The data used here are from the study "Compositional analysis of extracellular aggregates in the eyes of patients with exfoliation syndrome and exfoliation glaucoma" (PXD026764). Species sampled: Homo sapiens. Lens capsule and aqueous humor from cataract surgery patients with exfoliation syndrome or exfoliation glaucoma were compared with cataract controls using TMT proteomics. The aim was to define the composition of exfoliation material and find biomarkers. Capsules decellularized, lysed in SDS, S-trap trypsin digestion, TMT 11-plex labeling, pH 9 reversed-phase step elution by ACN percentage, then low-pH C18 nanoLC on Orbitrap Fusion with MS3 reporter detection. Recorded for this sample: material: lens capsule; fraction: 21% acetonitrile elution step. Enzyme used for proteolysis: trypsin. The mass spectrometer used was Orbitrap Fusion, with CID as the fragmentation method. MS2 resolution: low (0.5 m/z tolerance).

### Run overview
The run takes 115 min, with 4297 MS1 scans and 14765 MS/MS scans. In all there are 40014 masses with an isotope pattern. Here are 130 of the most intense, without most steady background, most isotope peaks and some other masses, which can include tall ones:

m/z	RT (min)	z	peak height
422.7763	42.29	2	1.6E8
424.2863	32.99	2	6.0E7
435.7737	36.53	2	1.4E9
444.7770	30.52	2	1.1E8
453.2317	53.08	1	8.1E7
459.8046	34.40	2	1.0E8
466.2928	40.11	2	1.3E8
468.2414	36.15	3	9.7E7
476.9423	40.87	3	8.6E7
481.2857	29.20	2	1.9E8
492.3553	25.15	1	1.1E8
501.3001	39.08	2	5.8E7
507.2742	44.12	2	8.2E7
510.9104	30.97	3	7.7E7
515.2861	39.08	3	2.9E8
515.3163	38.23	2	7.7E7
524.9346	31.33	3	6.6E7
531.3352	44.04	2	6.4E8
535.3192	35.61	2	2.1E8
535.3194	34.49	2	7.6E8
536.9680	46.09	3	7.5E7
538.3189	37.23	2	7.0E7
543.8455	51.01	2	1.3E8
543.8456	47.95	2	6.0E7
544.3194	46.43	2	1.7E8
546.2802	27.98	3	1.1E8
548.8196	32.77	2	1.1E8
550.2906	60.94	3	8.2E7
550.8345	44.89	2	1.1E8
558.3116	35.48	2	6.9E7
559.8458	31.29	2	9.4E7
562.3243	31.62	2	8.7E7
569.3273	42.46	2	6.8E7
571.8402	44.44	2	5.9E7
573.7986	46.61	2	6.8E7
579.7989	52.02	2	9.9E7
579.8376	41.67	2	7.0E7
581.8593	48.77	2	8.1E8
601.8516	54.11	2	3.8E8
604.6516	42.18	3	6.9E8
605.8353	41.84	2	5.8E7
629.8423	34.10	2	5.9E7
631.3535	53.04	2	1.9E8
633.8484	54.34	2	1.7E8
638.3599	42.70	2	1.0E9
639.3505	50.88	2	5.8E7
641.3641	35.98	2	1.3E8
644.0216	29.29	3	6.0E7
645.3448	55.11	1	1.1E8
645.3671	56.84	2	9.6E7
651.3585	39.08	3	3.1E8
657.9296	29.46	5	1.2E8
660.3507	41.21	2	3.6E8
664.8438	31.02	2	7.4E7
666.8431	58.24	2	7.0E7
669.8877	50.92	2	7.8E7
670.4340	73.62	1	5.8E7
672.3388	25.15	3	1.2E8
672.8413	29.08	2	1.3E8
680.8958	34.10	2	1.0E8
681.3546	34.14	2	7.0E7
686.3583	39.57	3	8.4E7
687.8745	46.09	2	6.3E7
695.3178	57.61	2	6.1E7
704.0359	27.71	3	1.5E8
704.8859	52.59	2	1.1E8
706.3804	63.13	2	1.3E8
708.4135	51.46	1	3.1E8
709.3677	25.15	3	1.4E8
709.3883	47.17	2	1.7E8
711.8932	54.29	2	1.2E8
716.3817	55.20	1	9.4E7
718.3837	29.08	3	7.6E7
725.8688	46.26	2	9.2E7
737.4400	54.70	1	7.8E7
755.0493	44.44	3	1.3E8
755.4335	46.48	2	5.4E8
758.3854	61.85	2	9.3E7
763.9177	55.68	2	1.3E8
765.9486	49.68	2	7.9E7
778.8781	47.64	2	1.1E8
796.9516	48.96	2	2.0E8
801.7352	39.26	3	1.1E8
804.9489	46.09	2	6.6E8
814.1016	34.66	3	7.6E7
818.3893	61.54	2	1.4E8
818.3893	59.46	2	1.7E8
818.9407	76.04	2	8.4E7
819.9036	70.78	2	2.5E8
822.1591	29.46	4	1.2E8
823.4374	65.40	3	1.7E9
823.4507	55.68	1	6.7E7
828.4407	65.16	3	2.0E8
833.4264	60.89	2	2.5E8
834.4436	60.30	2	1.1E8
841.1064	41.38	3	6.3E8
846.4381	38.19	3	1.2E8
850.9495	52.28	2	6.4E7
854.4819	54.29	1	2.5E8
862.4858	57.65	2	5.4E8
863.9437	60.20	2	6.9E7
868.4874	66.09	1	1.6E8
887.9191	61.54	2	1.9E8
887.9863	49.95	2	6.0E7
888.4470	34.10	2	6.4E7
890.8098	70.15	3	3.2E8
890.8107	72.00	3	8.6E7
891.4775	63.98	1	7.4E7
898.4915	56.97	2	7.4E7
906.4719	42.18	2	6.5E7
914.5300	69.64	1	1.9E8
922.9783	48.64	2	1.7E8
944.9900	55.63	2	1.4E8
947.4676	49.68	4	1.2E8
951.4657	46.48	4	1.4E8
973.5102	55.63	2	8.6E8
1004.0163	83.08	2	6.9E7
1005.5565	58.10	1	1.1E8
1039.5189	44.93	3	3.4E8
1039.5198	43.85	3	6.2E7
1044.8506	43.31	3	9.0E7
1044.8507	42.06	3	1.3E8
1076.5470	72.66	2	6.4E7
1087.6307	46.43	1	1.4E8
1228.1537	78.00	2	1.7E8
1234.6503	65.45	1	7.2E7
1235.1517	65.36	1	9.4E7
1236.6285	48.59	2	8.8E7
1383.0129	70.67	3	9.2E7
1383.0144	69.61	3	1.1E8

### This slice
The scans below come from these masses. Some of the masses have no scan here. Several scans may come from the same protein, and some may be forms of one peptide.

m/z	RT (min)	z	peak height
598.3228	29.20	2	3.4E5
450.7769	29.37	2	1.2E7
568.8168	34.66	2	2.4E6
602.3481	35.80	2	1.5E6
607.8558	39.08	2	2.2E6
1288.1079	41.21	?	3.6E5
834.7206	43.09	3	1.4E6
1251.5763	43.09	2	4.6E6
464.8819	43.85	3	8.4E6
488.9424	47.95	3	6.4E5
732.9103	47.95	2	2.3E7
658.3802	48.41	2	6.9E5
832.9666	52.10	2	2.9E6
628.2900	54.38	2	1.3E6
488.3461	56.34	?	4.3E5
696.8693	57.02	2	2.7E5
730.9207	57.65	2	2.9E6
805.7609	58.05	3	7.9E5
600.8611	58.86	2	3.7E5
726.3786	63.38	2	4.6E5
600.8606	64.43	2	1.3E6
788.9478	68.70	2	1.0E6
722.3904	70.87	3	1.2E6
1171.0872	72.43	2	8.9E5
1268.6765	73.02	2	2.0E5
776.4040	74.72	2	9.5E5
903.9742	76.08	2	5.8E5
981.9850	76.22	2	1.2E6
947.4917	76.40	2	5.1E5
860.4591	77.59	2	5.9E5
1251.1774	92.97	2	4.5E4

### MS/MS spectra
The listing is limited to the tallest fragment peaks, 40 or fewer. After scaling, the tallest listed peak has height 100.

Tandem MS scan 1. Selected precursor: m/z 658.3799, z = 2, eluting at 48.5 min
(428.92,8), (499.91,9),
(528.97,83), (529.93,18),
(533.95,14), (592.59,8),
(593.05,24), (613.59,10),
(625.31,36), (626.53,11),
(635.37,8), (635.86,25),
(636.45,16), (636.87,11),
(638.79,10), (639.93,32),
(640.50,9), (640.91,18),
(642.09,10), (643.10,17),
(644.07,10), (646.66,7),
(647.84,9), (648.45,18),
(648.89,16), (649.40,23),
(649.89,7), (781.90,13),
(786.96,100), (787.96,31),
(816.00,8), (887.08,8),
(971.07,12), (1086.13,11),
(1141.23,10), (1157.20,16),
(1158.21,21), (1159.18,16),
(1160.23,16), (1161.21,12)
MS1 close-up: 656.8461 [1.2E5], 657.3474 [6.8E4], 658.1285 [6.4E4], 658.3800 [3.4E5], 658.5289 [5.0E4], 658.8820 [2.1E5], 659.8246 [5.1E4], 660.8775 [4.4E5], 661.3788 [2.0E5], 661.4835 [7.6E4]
Candidate peptides:
* [TMT6plex]-GAAATADLALGR | 95%
Ion assignments: [(428.92, "b3"), (499.91, "b4"), (528.97, "y5"), (529.93, "y5 isotope"), (648.89, "parent-H2O 2+"), (786.96, "b7"), (787.96, "b7 isotope"), (816.00, "y8"), (887.08, "y9"), (971.07, "b9"), (1141.23, "b11")]

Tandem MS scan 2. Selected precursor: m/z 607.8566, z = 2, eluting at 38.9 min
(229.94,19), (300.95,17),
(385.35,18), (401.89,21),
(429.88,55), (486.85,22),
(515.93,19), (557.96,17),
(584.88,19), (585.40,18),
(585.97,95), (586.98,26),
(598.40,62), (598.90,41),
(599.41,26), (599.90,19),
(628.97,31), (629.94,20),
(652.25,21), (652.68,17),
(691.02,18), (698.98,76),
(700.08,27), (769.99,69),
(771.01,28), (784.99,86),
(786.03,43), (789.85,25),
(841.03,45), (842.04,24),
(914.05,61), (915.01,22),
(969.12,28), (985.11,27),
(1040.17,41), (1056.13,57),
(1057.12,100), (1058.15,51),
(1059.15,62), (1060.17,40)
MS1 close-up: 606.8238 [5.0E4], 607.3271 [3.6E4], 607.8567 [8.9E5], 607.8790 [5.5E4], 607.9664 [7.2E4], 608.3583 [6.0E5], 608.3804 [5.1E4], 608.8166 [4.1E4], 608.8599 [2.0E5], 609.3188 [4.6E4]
Candidate peptides:
* [TMT6plex]-AQ[Deamidated]GVLAAQAR | 99%
Ion assignments: [(300.95, "b1"), (401.89, "a2"), (429.88, "b2"), (486.85, "b3"), (515.93, "y5"), (557.96, "a4"), (585.97, "b4"), (586.98, "b4 isotope"), (598.40, "parent-H2O 2+"), (628.97, "y6"), (698.98, "b5"), (700.08, "b5 isotope"), (769.99, "b6"), (771.01, "b6 isotope"), (784.99, "y8"), (786.03, "y8 isotope"), (841.03, "b7"), (842.04, "b7 isotope"), (914.05, "y9"), (915.01, "y9 isotope"), (969.12, "b8"), (1040.17, "b9")]

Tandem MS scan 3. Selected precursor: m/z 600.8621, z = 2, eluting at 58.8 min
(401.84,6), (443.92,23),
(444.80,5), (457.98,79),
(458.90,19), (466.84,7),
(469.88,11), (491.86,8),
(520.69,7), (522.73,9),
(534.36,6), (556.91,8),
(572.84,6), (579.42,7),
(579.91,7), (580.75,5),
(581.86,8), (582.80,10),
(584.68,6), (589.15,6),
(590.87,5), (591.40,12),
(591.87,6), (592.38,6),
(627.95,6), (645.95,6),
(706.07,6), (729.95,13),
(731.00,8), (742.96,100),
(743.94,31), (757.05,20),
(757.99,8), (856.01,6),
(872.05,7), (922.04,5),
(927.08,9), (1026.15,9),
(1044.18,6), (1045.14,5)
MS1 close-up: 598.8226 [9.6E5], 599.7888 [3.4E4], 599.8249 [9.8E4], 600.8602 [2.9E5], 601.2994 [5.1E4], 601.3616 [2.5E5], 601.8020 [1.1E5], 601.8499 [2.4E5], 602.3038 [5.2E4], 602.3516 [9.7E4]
Candidate peptides:
* [TMT6plex]-VN[Deamidated]IADLAVR | 95%
Ion assignments: [(443.92, "b2"), (444.80, "b2 isotope"), (457.98, "y4"), (458.90, "y4 isotope"), (556.91, "b3"), (572.84, "y5"), (591.40, "parent-H2O 2+"), (627.95, "b4"), (742.96, "b5"), (743.94, "b5 isotope"), (757.05, "y7"), (757.99, "y7 isotope"), (856.01, "b6"), (872.05, "y8"), (927.08, "b7"), (1026.15, "b8")]

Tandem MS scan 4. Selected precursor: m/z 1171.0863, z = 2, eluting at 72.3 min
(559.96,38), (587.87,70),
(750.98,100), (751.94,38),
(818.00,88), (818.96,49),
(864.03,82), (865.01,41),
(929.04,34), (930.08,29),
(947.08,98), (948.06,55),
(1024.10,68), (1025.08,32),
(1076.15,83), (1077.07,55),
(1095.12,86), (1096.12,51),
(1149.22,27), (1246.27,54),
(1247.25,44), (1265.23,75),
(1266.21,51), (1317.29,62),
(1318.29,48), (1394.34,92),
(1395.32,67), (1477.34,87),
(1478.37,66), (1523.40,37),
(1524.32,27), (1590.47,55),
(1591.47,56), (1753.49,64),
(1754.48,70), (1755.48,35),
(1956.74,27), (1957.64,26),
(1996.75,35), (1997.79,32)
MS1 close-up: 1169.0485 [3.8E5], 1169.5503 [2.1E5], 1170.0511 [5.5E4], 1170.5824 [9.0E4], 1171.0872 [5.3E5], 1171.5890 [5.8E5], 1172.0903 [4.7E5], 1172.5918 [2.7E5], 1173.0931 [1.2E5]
Candidate peptides:
* [TMT6plex]-DSGVYLC[Carbamidomethyl]AAVEQ[Deamidated]GFTQPLR | 65%
* [TMT6plex]-DSGVYLC[Carbamidomethyl]AAVEQGFTQ[Deamidated]PLR | 30%
Positional isomers that this scan does not fully resolve.
Ion assignments (top candidate): [(559.96, "a4"), (587.87, "b4"), (750.98, "b5"), (751.94, "b5 isotope"), (818.00, "y7"), (818.96, "y7 isotope"), (864.03, "b6"), (865.01, "b6 isotope"), (947.08, "y8"), (948.06, "y8 isotope"), (1024.10, "b7"), (1025.08, "b7 isotope"), (1076.15, "y9"), (1077.07, "y9 isotope"), (1095.12, "b8"), (1096.12, "b8 isotope"), (1149.22, "b9-NH3"), (1246.27, "y11"), (1247.25, "y11 isotope"), (1265.23, "b10"), (1266.21, "b10 isotope"), (1317.29, "y12"), (1318.29, "y12 isotope"), (1394.34, "b11"), (1395.32, "b11 isotope"), (1477.34, "y13"), (1478.37, "y13 isotope"), (1523.40, "b12"), (1524.32, "b12 isotope"), (1590.47, "y14"), (1591.47, "y14 isotope"), (1753.49, "y15"), (1754.48, "y15 isotope"), (1956.74, "b16"), (1957.64, "b16 isotope"), (1996.75, "y18"), (1997.79, "y18 isotope")]

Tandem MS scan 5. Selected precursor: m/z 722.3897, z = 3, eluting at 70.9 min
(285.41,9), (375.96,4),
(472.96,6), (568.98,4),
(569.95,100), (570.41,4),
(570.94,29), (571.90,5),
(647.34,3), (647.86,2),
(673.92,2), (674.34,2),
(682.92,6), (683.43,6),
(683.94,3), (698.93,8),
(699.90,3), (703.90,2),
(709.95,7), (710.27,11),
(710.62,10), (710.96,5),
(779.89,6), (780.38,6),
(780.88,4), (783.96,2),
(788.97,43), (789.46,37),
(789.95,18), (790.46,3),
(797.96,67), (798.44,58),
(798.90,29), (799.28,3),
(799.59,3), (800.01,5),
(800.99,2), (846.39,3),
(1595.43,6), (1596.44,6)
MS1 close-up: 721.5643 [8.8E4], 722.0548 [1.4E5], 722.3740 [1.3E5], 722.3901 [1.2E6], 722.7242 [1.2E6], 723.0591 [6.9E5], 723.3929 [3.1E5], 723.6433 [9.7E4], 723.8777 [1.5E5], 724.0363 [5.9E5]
Candidate peptides:
* QWHLEGSFPVLATEPPK[TMT6plex] | 50%
* something unlisted | 50%
Ion assignments: [(285.41, "y3 2+"), (375.96, "y1"), (472.96, "y2"), (569.95, "y3"), (647.86, "b11 2+"), (682.92, "b12 2+"), (788.97, "b14-H2O 2+"), (797.96, "b14 2+"), (1595.43, "b14"), (1596.44, "b14 isotope")]

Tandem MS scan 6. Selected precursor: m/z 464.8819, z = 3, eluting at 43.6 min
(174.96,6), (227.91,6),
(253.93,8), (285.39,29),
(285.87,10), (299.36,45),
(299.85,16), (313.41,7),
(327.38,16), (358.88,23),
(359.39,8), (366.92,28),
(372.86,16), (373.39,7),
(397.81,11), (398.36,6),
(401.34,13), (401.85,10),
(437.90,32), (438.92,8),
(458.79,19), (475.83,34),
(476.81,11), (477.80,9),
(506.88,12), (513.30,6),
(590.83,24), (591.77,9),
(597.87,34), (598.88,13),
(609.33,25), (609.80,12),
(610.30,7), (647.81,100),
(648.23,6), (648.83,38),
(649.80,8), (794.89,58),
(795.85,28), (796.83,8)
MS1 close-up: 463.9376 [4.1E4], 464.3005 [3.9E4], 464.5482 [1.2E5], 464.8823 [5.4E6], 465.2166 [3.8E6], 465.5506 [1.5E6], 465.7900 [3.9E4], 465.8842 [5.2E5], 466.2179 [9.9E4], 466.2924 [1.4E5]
Candidate peptides:
* [TMT6plex]-HAC[Carbamidomethyl]FGDWDR | 99%
Ion assignments: [(174.96, "y1"), (299.36, "b3 2+"), (366.92, "b1"), (372.86, "b4 2+"), (397.81, "y6 2+"), (401.34, "b5 2+"), (437.90, "b2"), (438.92, "b2 isotope"), (475.83, "y3"), (476.81, "y3 isotope"), (513.30, "y8 2+"), (590.83, "y4"), (591.77, "y4 isotope"), (597.87, "b3"), (598.88, "b3 isotope"), (609.33, "b8 2+"), (647.81, "y5"), (794.89, "y6"), (795.85, "y6 isotope")]

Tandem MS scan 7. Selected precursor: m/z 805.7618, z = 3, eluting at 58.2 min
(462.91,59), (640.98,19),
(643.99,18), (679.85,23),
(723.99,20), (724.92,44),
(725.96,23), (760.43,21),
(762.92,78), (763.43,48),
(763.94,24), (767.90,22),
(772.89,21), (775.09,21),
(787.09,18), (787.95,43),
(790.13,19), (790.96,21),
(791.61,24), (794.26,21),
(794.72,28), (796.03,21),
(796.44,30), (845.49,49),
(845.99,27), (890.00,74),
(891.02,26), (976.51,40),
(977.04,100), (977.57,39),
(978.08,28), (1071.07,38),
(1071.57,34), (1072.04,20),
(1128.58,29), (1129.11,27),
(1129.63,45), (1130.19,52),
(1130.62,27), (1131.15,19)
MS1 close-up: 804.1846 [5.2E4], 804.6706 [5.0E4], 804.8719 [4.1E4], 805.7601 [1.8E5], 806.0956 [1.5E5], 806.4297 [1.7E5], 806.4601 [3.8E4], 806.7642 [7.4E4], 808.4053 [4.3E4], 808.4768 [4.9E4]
Candidate peptides:
* [TMT6plex]-TEALMDAQK[TMT6plex]EDFN[Deamidated]SK[TMT6plex] | 95%
Ion assignments: [(462.91, "y2"), (643.99, "b4"), (723.99, "b9 2+"), (724.92, "y4"), (725.96, "y4 isotope"), (763.43, "y9 2+"), (775.09, "b5"), (787.95, "b10 2+"), (845.49, "b11 2+"), (890.00, "b6"), (891.02, "b6 isotope"), (977.04, "b13 2+")]

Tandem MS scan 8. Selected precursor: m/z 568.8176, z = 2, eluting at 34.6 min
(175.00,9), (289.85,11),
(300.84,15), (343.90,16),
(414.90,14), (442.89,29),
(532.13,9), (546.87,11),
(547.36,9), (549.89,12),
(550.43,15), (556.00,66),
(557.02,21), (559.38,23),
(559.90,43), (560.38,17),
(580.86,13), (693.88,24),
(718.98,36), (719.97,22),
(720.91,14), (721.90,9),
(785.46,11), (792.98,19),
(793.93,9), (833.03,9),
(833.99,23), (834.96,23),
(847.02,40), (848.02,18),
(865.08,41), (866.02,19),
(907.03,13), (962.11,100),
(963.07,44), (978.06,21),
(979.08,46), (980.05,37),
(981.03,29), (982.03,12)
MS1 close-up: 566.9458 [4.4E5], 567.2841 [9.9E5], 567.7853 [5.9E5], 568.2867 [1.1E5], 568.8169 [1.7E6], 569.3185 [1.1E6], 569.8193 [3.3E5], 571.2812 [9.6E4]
Candidate peptides:
* [TMT6plex]-NVIYQN[Deamidated]R | 45%
* [TMT6plex]-NVLYQN[Deamidated]R | 45%
* [TMT6plex]-NVIYQ[Deamidated]NR | 10%
Ion assignments (top candidate): [(289.85, "y2"), (343.90, "b1"), (414.90, "a2"), (442.89, "b2"), (556.00, "b3"), (557.02, "b3 isotope"), (559.90, "parent-H2O 2+"), (580.86, "y4"), (693.88, "y5"), (718.98, "b4"), (719.97, "b4 isotope"), (792.98, "y6"), (793.93, "y6 isotope"), (847.02, "b5"), (848.02, "b5 isotope"), (962.11, "b6"), (963.07, "b6 isotope")]

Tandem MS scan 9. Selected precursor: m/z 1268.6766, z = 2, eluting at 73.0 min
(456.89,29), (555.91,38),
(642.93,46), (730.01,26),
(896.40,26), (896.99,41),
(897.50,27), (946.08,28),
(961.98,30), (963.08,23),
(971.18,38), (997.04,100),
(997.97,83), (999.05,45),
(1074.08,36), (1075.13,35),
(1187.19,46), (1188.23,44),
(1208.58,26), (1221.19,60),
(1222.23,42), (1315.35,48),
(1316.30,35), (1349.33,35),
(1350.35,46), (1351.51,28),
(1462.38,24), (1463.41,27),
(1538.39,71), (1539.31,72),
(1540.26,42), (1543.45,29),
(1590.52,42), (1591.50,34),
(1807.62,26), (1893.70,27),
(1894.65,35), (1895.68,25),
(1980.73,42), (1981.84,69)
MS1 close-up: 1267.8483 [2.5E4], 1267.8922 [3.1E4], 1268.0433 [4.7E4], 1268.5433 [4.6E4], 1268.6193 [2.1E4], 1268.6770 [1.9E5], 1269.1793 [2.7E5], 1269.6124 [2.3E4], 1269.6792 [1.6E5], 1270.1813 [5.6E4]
Candidate peptides:
* [TMT6plex]-QVVSSSEQLQSYQAEIIELR | 99%
Ion assignments: [(456.89, "b2"), (555.91, "b3"), (642.93, "y5 or b4"), (730.01, "b5"), (946.08, "b7"), (971.18, "y8"), (1074.08, "b8"), (1187.19, "b9"), (1221.19, "y10"), (1222.23, "y10 isotope"), (1315.35, "b10"), (1316.30, "b10 isotope"), (1349.33, "y11"), (1462.38, "y12"), (1590.52, "y13"), (1591.50, "y13 isotope"), (1893.70, "y16 or b15"), (1980.73, "y17")]

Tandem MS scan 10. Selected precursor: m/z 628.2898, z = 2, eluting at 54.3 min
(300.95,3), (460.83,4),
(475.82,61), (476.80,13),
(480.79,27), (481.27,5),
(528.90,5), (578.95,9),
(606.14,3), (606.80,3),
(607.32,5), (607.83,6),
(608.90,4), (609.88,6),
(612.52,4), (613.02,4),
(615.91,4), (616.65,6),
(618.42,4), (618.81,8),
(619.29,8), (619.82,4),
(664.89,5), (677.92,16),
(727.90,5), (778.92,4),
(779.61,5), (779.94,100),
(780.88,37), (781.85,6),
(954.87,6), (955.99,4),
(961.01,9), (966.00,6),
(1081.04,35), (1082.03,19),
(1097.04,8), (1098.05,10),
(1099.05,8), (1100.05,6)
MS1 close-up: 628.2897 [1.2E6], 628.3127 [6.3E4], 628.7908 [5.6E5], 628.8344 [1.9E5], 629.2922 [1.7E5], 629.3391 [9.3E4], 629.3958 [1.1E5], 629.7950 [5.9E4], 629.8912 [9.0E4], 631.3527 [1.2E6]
Compared with scan 6, the neutral mass is about 137.06 Da lighter. Shared peaks include scan 6's y3. Moved by the same mass: scan 6's b2 to 300.95 (b1 here), b3 to 460.83 (b2 here).
Candidate peptides:
* [TMT6plex]-AC[Carbamidomethyl]FGDWDR | 95%
Ion assignments: [(300.95, "b1"), (460.83, "b2"), (475.82, "y3"), (476.80, "y3 isotope"), (607.83, "b3"), (664.89, "b4"), (779.94, "b5"), (780.88, "b5 isotope"), (966.00, "b6"), (1081.04, "b7"), (1082.03, "b7 isotope")]

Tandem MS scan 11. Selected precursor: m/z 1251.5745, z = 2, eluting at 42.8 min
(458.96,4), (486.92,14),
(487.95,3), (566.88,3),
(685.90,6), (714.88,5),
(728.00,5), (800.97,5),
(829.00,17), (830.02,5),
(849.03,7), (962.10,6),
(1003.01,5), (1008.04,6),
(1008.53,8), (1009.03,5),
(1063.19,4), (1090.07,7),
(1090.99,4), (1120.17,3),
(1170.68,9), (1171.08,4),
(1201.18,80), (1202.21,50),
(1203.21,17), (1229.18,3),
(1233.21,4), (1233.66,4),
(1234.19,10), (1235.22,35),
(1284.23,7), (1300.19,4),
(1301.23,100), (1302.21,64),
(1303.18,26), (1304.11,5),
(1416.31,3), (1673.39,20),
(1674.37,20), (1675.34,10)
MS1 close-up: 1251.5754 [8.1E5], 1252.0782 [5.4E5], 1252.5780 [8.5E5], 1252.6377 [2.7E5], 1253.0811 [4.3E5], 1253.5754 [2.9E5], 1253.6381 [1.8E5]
Candidate peptides:
* [TMT6plex]-GTVPGSTPC[Carbamidomethyl]DPNSGSC[Carbamidomethyl]YC[Carbamidomethyl]K[TMT6plex] | 90%
Ion assignments: [(458.96, "a3"), (486.92, "b3"), (487.95, "b3 isotope"), (728.00, "b6"), (829.00, "b7"), (830.02, "b7 isotope"), (1003.01, "y6"), (1008.53, "y16 2+"), (1090.07, "y7"), (1090.99, "y7 isotope"), (1201.18, "b10"), (1202.21, "b10 isotope"), (1284.23, "y9-NH3"), (1301.23, "y9"), (1302.21, "y9 isotope"), (1416.31, "y10"), (1673.39, "y12"), (1674.37, "y12 isotope")]

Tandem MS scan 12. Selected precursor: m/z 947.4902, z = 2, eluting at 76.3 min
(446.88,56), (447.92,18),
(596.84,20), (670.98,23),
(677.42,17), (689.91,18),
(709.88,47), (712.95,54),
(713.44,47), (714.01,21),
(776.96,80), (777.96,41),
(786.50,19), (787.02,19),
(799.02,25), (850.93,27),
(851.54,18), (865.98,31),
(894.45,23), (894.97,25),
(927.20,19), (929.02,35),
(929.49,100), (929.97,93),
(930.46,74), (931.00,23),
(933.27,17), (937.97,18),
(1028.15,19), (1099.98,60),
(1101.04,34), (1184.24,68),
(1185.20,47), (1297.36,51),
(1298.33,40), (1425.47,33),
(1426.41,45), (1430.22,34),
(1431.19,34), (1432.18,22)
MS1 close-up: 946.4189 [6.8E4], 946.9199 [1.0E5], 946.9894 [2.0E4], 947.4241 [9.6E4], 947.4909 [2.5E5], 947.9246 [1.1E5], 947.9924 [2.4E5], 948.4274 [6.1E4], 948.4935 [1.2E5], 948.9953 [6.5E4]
Candidate peptides:
* [TMT6plex]-AQELQQTGVLGAFESS | 80%
* something unlisted | 20%
Ion assignments: [(596.84, "y6"), (670.98, "b4"), (709.88, "y7"), (799.02, "b5"), (865.98, "y9"), (927.20, "b6"), (1028.15, "b7"), (1184.24, "b9"), (1185.20, "b9 isotope"), (1297.36, "b10"), (1298.33, "b10 isotope"), (1425.47, "b12")]

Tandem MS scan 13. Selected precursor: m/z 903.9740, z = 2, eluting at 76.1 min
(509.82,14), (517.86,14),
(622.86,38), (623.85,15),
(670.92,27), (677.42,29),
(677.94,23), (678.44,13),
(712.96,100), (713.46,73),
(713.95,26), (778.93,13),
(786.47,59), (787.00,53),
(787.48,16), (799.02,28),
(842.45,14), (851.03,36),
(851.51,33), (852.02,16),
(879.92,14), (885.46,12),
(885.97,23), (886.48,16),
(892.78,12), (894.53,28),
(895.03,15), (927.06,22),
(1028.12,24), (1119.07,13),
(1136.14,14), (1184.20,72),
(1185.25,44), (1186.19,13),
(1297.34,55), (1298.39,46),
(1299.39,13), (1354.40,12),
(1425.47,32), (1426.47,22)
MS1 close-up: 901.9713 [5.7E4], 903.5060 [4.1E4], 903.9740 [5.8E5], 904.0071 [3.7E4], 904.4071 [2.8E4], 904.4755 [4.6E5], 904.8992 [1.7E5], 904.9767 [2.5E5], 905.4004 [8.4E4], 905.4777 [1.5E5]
Candidate peptides:
* [TMT6plex]-AQELQQTGVLGAFES | 99%
Ion assignments: [(509.82, "y5"), (622.86, "y6"), (623.85, "y6 isotope"), (670.92, "b4"), (778.93, "y8"), (799.02, "b5"), (894.53, "parent-H2O 2+"), (927.06, "b6"), (1028.12, "b7"), (1119.07, "y11-NH3"), (1136.14, "y11"), (1184.20, "b9"), (1185.25, "b9 isotope"), (1297.34, "b10"), (1298.39, "b10 isotope"), (1354.40, "b11"), (1425.47, "b12"), (1426.47, "b12 isotope")]

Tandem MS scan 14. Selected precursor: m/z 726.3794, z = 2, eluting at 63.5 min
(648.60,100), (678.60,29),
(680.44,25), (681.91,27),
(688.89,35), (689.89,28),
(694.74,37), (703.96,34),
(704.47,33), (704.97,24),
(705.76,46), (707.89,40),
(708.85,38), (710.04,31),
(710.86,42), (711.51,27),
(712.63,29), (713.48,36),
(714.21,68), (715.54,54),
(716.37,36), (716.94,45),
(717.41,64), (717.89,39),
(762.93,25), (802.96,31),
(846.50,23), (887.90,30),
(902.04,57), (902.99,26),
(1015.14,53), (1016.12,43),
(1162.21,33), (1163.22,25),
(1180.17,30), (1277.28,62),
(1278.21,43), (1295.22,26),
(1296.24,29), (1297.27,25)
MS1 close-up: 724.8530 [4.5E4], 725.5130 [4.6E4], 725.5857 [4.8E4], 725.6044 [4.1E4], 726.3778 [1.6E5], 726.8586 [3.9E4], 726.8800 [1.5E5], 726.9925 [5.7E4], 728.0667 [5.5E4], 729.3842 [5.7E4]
Candidate peptides:
* [TMT6plex]-GC[Carbamidomethyl]IENVIFN[Deamidated]R | 60%
* [TMT6plex]-GC[Carbamidomethyl]IEN[Deamidated]VIFNR | 30%
Positional isomers that this scan does not fully resolve.
Ion assignments (top candidate): [(688.89, "b4"), (717.41, "parent-H2O 2+"), (762.93, "y6"), (802.96, "b5"), (902.04, "b6"), (902.99, "b6 isotope"), (1015.14, "b7"), (1016.12, "b7 isotope"), (1162.21, "b8"), (1163.22, "b8 isotope"), (1277.28, "b9"), (1278.21, "b9 isotope")]

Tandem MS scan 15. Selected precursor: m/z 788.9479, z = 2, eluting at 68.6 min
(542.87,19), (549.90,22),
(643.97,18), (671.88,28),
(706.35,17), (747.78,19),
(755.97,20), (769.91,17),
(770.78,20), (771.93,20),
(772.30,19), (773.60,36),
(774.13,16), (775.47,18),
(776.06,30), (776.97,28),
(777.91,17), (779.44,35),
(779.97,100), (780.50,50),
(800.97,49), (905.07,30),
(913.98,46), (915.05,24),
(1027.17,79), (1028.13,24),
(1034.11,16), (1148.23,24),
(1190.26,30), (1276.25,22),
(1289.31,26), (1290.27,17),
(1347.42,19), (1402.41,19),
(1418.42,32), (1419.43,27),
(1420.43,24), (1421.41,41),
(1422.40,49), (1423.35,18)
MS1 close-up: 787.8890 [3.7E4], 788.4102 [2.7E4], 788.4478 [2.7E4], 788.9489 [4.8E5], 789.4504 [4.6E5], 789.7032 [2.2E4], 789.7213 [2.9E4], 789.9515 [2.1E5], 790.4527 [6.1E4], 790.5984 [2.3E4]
Candidate peptides:
* [TMT6plex]-AQNEEILYVLR | 99%
Ion assignments: [(542.87, "b3"), (549.90, "y4"), (643.97, "a4"), (671.88, "b4"), (776.06, "y6"), (779.97, "parent-H2O 2+"), (780.50, "parent-NH3 2+"), (800.97, "b5"), (905.07, "y7"), (1027.17, "b7"), (1028.13, "b7 isotope"), (1034.11, "y8"), (1148.23, "y9"), (1190.26, "b8"), (1276.25, "y10"), (1289.31, "b9"), (1290.27, "b9 isotope"), (1402.41, "b10")]

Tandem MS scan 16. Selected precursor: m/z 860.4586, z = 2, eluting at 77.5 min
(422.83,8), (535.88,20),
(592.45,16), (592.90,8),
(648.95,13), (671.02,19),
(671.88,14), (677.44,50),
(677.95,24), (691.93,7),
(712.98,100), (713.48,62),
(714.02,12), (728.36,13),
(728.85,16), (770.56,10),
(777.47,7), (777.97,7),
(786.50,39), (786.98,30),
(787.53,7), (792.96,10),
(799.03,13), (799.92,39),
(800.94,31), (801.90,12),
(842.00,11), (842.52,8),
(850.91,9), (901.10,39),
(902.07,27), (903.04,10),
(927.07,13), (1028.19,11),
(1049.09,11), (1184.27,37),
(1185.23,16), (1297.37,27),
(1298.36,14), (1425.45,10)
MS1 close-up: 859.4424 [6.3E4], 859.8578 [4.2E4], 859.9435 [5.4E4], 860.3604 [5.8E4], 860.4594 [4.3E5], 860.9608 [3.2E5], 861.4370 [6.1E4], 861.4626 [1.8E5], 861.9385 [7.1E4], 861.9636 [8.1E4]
Compared with scan 13, the neutral mass is about 87.03 Da lighter. Shared peaks include scan 13's b4, b5, b6, b7, b9, b10 and b12. Shifted by that mass: scan 13's y5 to 422.83 (y4 here), y6 to 535.88 (y5 here), y8 to 691.93 (y7 here), y11 to 1049.09 (y10 here).
Candidate peptides:
* [TMT6plex]-AQELQQTGVLGAFE | 99%
Ion assignments: [(422.83, "y4"), (535.88, "y5"), (671.02, "b4"), (691.93, "y7"), (792.96, "y8"), (799.03, "b5"), (927.07, "b6"), (1028.19, "b7"), (1049.09, "y10"), (1184.27, "b9"), (1185.23, "b9 isotope"), (1297.37, "b10"), (1298.36, "b10 isotope"), (1425.45, "b12")]

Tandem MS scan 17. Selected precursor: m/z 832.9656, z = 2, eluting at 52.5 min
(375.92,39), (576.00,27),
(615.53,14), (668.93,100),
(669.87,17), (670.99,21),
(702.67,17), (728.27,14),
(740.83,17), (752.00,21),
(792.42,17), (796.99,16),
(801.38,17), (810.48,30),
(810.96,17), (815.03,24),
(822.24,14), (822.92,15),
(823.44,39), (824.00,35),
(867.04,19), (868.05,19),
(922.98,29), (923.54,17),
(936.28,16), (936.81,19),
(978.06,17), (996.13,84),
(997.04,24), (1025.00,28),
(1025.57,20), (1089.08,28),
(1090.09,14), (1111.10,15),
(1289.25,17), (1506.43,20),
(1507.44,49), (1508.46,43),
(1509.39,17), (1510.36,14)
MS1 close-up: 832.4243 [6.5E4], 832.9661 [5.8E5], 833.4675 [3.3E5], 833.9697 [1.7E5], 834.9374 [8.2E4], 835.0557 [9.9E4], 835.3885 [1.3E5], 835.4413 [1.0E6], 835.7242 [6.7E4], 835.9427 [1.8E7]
Candidate peptides:
* [TMT6plex]-GPLGDQYQ[Deamidated]TVK[TMT6plex] | 75%
* [TMT6plex]-GPLGDQ[Deamidated]YQTVK[TMT6plex] | 10%
Positional isomers that this scan does not fully resolve.
Ion assignments (top candidate): [(375.92, "y1"), (576.00, "y3"), (668.93, "b5"), (669.87, "b5 isotope"), (796.99, "b6"), (824.00, "parent-H2O 2+"), (868.05, "y5"), (996.13, "y6"), (997.04, "y6 isotope"), (1089.08, "b8"), (1090.09, "b8 isotope"), (1111.10, "y7"), (1289.25, "b10")]

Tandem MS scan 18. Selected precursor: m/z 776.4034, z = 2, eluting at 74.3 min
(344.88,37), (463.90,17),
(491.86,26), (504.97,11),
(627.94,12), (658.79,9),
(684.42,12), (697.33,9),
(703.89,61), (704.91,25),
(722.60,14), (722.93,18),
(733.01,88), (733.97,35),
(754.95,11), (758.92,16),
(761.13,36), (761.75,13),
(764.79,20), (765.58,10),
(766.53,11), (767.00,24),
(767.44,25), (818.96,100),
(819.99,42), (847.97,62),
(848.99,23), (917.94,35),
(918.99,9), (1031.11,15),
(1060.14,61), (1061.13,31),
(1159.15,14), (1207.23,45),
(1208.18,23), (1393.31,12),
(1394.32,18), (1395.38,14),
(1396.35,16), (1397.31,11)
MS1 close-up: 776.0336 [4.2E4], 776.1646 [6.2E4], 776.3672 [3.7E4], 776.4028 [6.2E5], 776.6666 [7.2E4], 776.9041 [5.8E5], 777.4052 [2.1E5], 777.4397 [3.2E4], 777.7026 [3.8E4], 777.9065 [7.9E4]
Candidate peptides:
* [TMT6plex]-DFPDDVIQFAR | 95%
Ion assignments: [(344.88, "b1"), (463.90, "a2"), (491.86, "b2"), (703.89, "b4"), (704.91, "b4 isotope"), (733.01, "y6"), (733.97, "y6 isotope"), (767.00, "parent-H2O 2+"), (818.96, "b5"), (819.99, "b5 isotope"), (847.97, "y7"), (848.99, "y7 isotope"), (1031.11, "b7"), (1060.14, "y9"), (1061.13, "y9 isotope"), (1159.15, "b8"), (1207.23, "y10"), (1208.18, "y10 isotope")]

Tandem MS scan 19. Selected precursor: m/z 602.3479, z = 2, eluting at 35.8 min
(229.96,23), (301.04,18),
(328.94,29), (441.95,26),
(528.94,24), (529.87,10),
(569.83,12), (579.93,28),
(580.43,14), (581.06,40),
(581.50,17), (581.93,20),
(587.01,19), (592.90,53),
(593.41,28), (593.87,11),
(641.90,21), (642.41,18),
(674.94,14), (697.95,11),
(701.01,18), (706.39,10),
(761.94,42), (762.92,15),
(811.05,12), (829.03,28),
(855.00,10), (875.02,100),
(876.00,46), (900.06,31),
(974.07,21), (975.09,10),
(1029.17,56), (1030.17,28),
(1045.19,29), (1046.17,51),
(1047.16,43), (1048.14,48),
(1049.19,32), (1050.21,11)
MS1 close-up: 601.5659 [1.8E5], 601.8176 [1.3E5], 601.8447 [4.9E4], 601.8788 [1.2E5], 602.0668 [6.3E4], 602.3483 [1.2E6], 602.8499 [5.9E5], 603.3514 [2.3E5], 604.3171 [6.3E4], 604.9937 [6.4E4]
Candidate peptides:
* [TMT6plex]-VLSATQAER | 99%
Ion assignments: [(328.94, "b1"), (441.95, "b2"), (528.94, "b3"), (529.87, "b3 isotope"), (592.90, "parent-H2O 2+"), (674.94, "y6"), (701.01, "b5"), (761.94, "y7"), (762.92, "y7 isotope"), (811.05, "b6-H2O"), (829.03, "b6"), (875.02, "y8"), (876.00, "y8 isotope"), (900.06, "b7"), (1029.17, "b8"), (1030.17, "b8 isotope")]

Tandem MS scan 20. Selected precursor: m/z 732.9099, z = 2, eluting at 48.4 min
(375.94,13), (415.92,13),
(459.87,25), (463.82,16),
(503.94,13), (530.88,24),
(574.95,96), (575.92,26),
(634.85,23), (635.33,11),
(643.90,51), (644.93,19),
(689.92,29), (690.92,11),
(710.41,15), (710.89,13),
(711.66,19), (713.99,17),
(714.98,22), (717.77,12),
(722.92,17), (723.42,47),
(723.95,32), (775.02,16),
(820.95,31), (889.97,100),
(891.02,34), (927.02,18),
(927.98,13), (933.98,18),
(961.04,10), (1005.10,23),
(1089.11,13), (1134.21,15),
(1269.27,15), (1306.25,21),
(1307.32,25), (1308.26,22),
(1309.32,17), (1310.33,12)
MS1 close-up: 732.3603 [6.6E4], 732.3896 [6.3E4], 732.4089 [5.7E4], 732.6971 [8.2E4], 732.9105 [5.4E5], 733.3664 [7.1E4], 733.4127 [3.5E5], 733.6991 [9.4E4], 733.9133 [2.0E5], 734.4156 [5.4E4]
Compared with scan 7, this peptide measures about 950.46 Da lighter. Shared peaks include that scan's b4, b5 and b6.
Candidate peptides:
* [TMT6plex]-TEALMDAQK[TMT6plex] | 99%
Ion assignments: [(375.94, "y1"), (459.87, "b2"), (503.94, "y2"), (530.88, "b3"), (574.95, "y3"), (575.92, "y3 isotope"), (643.90, "b4"), (644.93, "b4 isotope"), (689.92, "y4"), (690.92, "y4 isotope"), (723.42, "parent-H2O 2+"), (775.02, "b5"), (820.95, "y5"), (889.97, "b6"), (891.02, "b6 isotope"), (961.04, "b7"), (1005.10, "y7"), (1089.11, "b8"), (1134.21, "y8")]

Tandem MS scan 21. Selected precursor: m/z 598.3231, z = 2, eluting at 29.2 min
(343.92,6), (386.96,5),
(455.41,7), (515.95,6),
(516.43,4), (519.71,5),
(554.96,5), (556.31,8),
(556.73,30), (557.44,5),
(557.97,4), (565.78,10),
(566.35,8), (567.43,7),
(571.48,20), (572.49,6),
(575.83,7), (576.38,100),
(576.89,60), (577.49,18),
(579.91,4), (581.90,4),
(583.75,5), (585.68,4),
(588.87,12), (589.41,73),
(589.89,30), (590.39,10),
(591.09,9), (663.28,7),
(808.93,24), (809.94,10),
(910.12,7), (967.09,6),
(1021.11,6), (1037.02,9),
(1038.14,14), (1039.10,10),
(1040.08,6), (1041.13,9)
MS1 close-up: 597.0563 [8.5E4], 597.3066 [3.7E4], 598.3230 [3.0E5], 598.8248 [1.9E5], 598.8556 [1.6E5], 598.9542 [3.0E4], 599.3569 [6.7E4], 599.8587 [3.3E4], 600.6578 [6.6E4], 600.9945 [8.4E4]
Candidate peptides: unknown

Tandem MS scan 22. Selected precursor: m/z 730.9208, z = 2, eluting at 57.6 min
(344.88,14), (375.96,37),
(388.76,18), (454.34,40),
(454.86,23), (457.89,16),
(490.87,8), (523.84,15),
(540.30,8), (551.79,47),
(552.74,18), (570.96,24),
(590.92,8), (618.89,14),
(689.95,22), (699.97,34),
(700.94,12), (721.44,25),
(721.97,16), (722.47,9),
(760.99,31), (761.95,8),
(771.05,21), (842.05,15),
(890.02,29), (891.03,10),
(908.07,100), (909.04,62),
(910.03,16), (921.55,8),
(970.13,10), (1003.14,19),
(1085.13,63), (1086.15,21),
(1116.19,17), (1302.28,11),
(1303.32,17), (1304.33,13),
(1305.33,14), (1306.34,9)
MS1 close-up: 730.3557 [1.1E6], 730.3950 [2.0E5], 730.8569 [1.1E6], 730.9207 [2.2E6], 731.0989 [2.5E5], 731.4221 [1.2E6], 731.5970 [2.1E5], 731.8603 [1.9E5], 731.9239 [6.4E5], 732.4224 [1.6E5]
Candidate peptides:
* [TMT6plex]-DLLQ[Deamidated]AAQDK[TMT6plex] | 99%
Ion assignments: [(344.88, "b1"), (375.96, "y1"), (457.89, "b2"), (490.87, "y2"), (570.96, "b3"), (618.89, "y3"), (689.95, "y4"), (699.97, "b4"), (700.94, "b4 isotope"), (721.44, "parent-H2O 2+"), (760.99, "y5"), (761.95, "y5 isotope"), (771.05, "b5"), (842.05, "b6"), (890.02, "y6"), (891.03, "y6 isotope"), (970.13, "b7"), (1003.14, "y7"), (1085.13, "b8"), (1086.15, "b8 isotope"), (1116.19, "y8")]

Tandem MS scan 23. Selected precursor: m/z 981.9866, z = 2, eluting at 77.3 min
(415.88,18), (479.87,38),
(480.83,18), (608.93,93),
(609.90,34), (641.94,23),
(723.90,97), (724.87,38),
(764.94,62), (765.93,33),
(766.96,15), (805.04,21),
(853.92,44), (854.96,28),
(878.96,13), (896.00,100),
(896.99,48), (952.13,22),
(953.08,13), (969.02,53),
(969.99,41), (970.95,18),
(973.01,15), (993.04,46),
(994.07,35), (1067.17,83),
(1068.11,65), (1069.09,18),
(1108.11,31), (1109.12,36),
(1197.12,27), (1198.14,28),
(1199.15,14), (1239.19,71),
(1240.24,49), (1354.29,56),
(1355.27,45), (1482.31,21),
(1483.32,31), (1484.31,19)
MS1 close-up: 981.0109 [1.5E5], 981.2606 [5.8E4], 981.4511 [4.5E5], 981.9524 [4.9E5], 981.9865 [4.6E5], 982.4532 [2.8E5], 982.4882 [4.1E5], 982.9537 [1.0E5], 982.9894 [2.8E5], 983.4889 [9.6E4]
Candidate peptides:
* [TMT6plex]-ADILYFDGDDAISYR | 95%
Ion assignments: [(415.88, "b2"), (608.93, "y5"), (609.90, "y5 isotope"), (641.94, "b4"), (723.90, "y6"), (724.87, "y6 isotope"), (805.04, "b5"), (878.96, "y8-NH3"), (896.00, "y8"), (896.99, "y8 isotope"), (952.13, "b6"), (953.08, "b6 isotope"), (1067.17, "b7"), (1068.11, "b7 isotope"), (1239.19, "b9"), (1240.24, "b9 isotope"), (1354.29, "b10"), (1355.27, "b10 isotope")]

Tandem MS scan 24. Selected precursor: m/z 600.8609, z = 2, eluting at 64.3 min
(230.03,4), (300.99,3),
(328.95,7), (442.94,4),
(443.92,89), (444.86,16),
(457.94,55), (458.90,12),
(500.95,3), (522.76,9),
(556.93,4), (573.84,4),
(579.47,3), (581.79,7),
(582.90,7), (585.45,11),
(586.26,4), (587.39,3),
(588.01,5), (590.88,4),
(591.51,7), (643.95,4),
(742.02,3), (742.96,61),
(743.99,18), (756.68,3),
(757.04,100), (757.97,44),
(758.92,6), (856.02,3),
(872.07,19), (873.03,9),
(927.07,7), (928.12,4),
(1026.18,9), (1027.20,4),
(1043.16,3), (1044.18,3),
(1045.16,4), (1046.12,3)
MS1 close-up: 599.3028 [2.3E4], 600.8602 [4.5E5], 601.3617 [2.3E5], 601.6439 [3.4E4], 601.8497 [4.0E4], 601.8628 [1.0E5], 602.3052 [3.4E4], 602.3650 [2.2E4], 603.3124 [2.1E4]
Same precursor as scan 3, but 5 min later. Recurring here: that scan's b3, b5, b6, b7, b8, y4, y7 and y8.
Candidate peptides:
* [TMT6plex]-VN[Deamidated]IADLAVR | 95%
Ion assignments: [(300.99, "a1"), (328.95, "b1"), (443.92, "b2"), (444.86, "b2 isotope"), (457.94, "y4"), (458.90, "y4 isotope"), (556.93, "b3"), (591.51, "parent-H2O 2+"), (643.95, "y6"), (742.96, "b5"), (743.99, "b5 isotope"), (757.04, "y7"), (757.97, "y7 isotope"), (856.02, "b6"), (872.07, "y8"), (873.03, "y8 isotope"), (927.07, "b7"), (928.12, "b7 isotope"), (1026.18, "b8"), (1027.20, "b8 isotope")]

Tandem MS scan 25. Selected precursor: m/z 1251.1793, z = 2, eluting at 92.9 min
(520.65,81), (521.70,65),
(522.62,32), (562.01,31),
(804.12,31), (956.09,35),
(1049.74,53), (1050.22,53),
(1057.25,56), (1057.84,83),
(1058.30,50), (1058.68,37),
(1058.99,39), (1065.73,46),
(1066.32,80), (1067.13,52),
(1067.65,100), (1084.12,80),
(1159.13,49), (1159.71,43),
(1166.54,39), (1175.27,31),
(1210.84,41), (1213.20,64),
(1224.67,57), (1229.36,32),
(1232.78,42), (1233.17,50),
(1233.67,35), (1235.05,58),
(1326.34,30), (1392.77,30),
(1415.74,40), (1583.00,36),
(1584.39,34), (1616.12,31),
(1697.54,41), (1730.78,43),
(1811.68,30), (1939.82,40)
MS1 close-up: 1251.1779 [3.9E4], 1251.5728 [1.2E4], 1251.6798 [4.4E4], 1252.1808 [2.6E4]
Candidate peptides:
* [TMT6plex]-GQVEQANQELQ[Deamidated]ELIQ[Deamidated]SVK[TMT6plex] | 25%
* something unlisted | 75%
Ion assignments: [(562.01, "y3"), (804.12, "y5"), (956.09, "b7"), (1066.32, "b8-H2O"), (1067.13, "b8-H2O isotope"), (1084.12, "b8"), (1175.27, "y8"), (1213.20, "b9"), (1326.34, "b10"), (1584.39, "b12"), (1697.54, "b13"), (1730.78, "y13"), (1939.82, "b15")]

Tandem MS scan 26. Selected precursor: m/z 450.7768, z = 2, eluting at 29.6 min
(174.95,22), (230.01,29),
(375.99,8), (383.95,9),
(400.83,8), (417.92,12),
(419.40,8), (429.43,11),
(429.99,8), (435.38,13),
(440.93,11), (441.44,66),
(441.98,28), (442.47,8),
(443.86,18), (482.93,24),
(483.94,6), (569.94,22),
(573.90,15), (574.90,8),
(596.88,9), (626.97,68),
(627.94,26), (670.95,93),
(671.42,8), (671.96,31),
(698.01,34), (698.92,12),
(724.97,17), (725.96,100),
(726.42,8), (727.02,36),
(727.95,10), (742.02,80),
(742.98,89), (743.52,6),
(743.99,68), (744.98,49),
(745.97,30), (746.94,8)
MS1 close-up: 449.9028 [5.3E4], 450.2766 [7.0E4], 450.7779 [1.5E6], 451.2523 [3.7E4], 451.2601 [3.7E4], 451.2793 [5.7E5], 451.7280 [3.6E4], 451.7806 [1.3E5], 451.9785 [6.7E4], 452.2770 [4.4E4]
Candidate peptides:
* [TMT6plex]-PGVSGVR | 98%
Ion assignments: [(174.95, "y1"), (383.95, "b2"), (400.83, "y4-NH3"), (417.92, "y4"), (441.44, "parent-H2O 2+"), (482.93, "b3"), (483.94, "b3 isotope"), (569.94, "b4"), (573.90, "y6"), (626.97, "b5"), (627.94, "b5 isotope"), (725.96, "b6")]

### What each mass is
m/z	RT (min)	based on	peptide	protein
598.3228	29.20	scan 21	unlabelled	-
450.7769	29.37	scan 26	[TMT6plex]-PGVSGVR	LAMB2
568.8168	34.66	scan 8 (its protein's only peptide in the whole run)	[TMT6plex]-NVIYQN[Deamidated]R (site uncertain)	ERV3-1 (or a close relative) (rests on one peptide)
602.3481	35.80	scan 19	[TMT6plex]-VLSATQAER	SEMA3B
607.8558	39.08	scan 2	[TMT6plex]-AQ[Deamidated]GVLAAQAR	LAMB2
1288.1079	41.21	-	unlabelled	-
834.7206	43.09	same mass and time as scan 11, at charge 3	[TMT6plex]-GTVPGSTPC[Carbamidomethyl]DPNSGSC[Carbamidomethyl]YC[Carbamidomethyl]K[TMT6plex]	LAMB2
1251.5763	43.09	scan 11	[TMT6plex]-GTVPGSTPC[Carbamidomethyl]DPNSGSC[Carbamidomethyl]YC[Carbamidomethyl]K[TMT6plex]	LAMB2
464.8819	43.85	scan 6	[TMT6plex]-HAC[Carbamidomethyl]FGDWDR	LAMB2
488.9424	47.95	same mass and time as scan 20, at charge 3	[TMT6plex]-TEALMDAQK[TMT6plex]	LAMB2
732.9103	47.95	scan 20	[TMT6plex]-TEALMDAQK[TMT6plex]	LAMB2
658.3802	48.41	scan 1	[TMT6plex]-GAAATADLALGR	LAMB2
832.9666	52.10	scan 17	[TMT6plex]-GPLGDQYQ[Deamidated]TVK[TMT6plex] (site uncertain)	LAMB2
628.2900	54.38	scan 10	[TMT6plex]-AC[Carbamidomethyl]FGDWDR	LAMB2
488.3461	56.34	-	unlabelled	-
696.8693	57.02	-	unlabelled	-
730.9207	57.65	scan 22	[TMT6plex]-DLLQ[Deamidated]AAQDK[TMT6plex]	LAMB2
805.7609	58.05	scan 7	[TMT6plex]-TEALMDAQK[TMT6plex]EDFN[Deamidated]SK[TMT6plex]	LAMB2
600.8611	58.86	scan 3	[TMT6plex]-VN[Deamidated]IADLAVR	CNTNAP1
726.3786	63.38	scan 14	[TMT6plex]-GC[Carbamidomethyl]IENVIFN[Deamidated]R (site uncertain)	CNTNAP1
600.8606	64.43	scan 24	[TMT6plex]-VN[Deamidated]IADLAVR	CNTNAP1
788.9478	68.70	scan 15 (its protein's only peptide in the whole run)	[TMT6plex]-AQNEEILYVLR	UGGT2 (rests on one peptide)
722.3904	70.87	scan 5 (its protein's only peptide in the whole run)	QWHLEGSFPVLATEPPK[TMT6plex] (uncertain)	CRYBB1, if the peptide is right (rests on one peptide)
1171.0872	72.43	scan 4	[TMT6plex]-DSGVYLC[Carbamidomethyl]AAVEQ[Deamidated]GFTQPLR (site uncertain)	SEMA3B
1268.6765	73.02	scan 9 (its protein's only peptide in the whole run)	[TMT6plex]-QVVSSSEQLQSYQAEIIELR	KRT31 (or a close relative), a contaminant (rests on one peptide)
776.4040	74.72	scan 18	[TMT6plex]-DFPDDVIQFAR	SEMA3B
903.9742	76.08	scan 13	[TMT6plex]-AQELQQTGVLGAFES	LAMB2
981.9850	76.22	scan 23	[TMT6plex]-ADILYFDGDDAISYR	CNTNAP1
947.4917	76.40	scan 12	[TMT6plex]-AQELQQTGVLGAFESS (uncertain)	LAMB2, if the peptide is right
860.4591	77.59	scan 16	[TMT6plex]-AQELQQTGVLGAFE	LAMB2
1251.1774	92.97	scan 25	[TMT6plex]-GQVEQANQELQ[Deamidated]ELIQ[Deamidated]SVK[TMT6plex] (only a guess)	LAMB2, if the peptide is right

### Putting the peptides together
- Scans 1, 2, 6, 7, 10, 11, 13, 16, 17, 20, 22 and 26: 12 peptides of Laminin subunit beta-2 (LAMB2, P55268). These scans cover residues 476-494, 1166-1172, 1191-1199, 1215-1229, 1368-1382, 1444-1455, 1704-1714, 1721-1730 and 1740-1748 of its 1798 residues. Scans 12 and 25 may belong here too.
- Scans 3, 14, 23 and 24: 3 peptides of Contactin-associated protein 1 (CNTNAP1, P78357). These scans cover residues 172-186 and 322-340 of its 1384 residues.
- Scans 4, 18 and 19: 3 peptides of Semaphorin-3B (SEMA3B, Q13214). These scans cover residues 393-403, 638-656 and 662-670 of its 749 residues.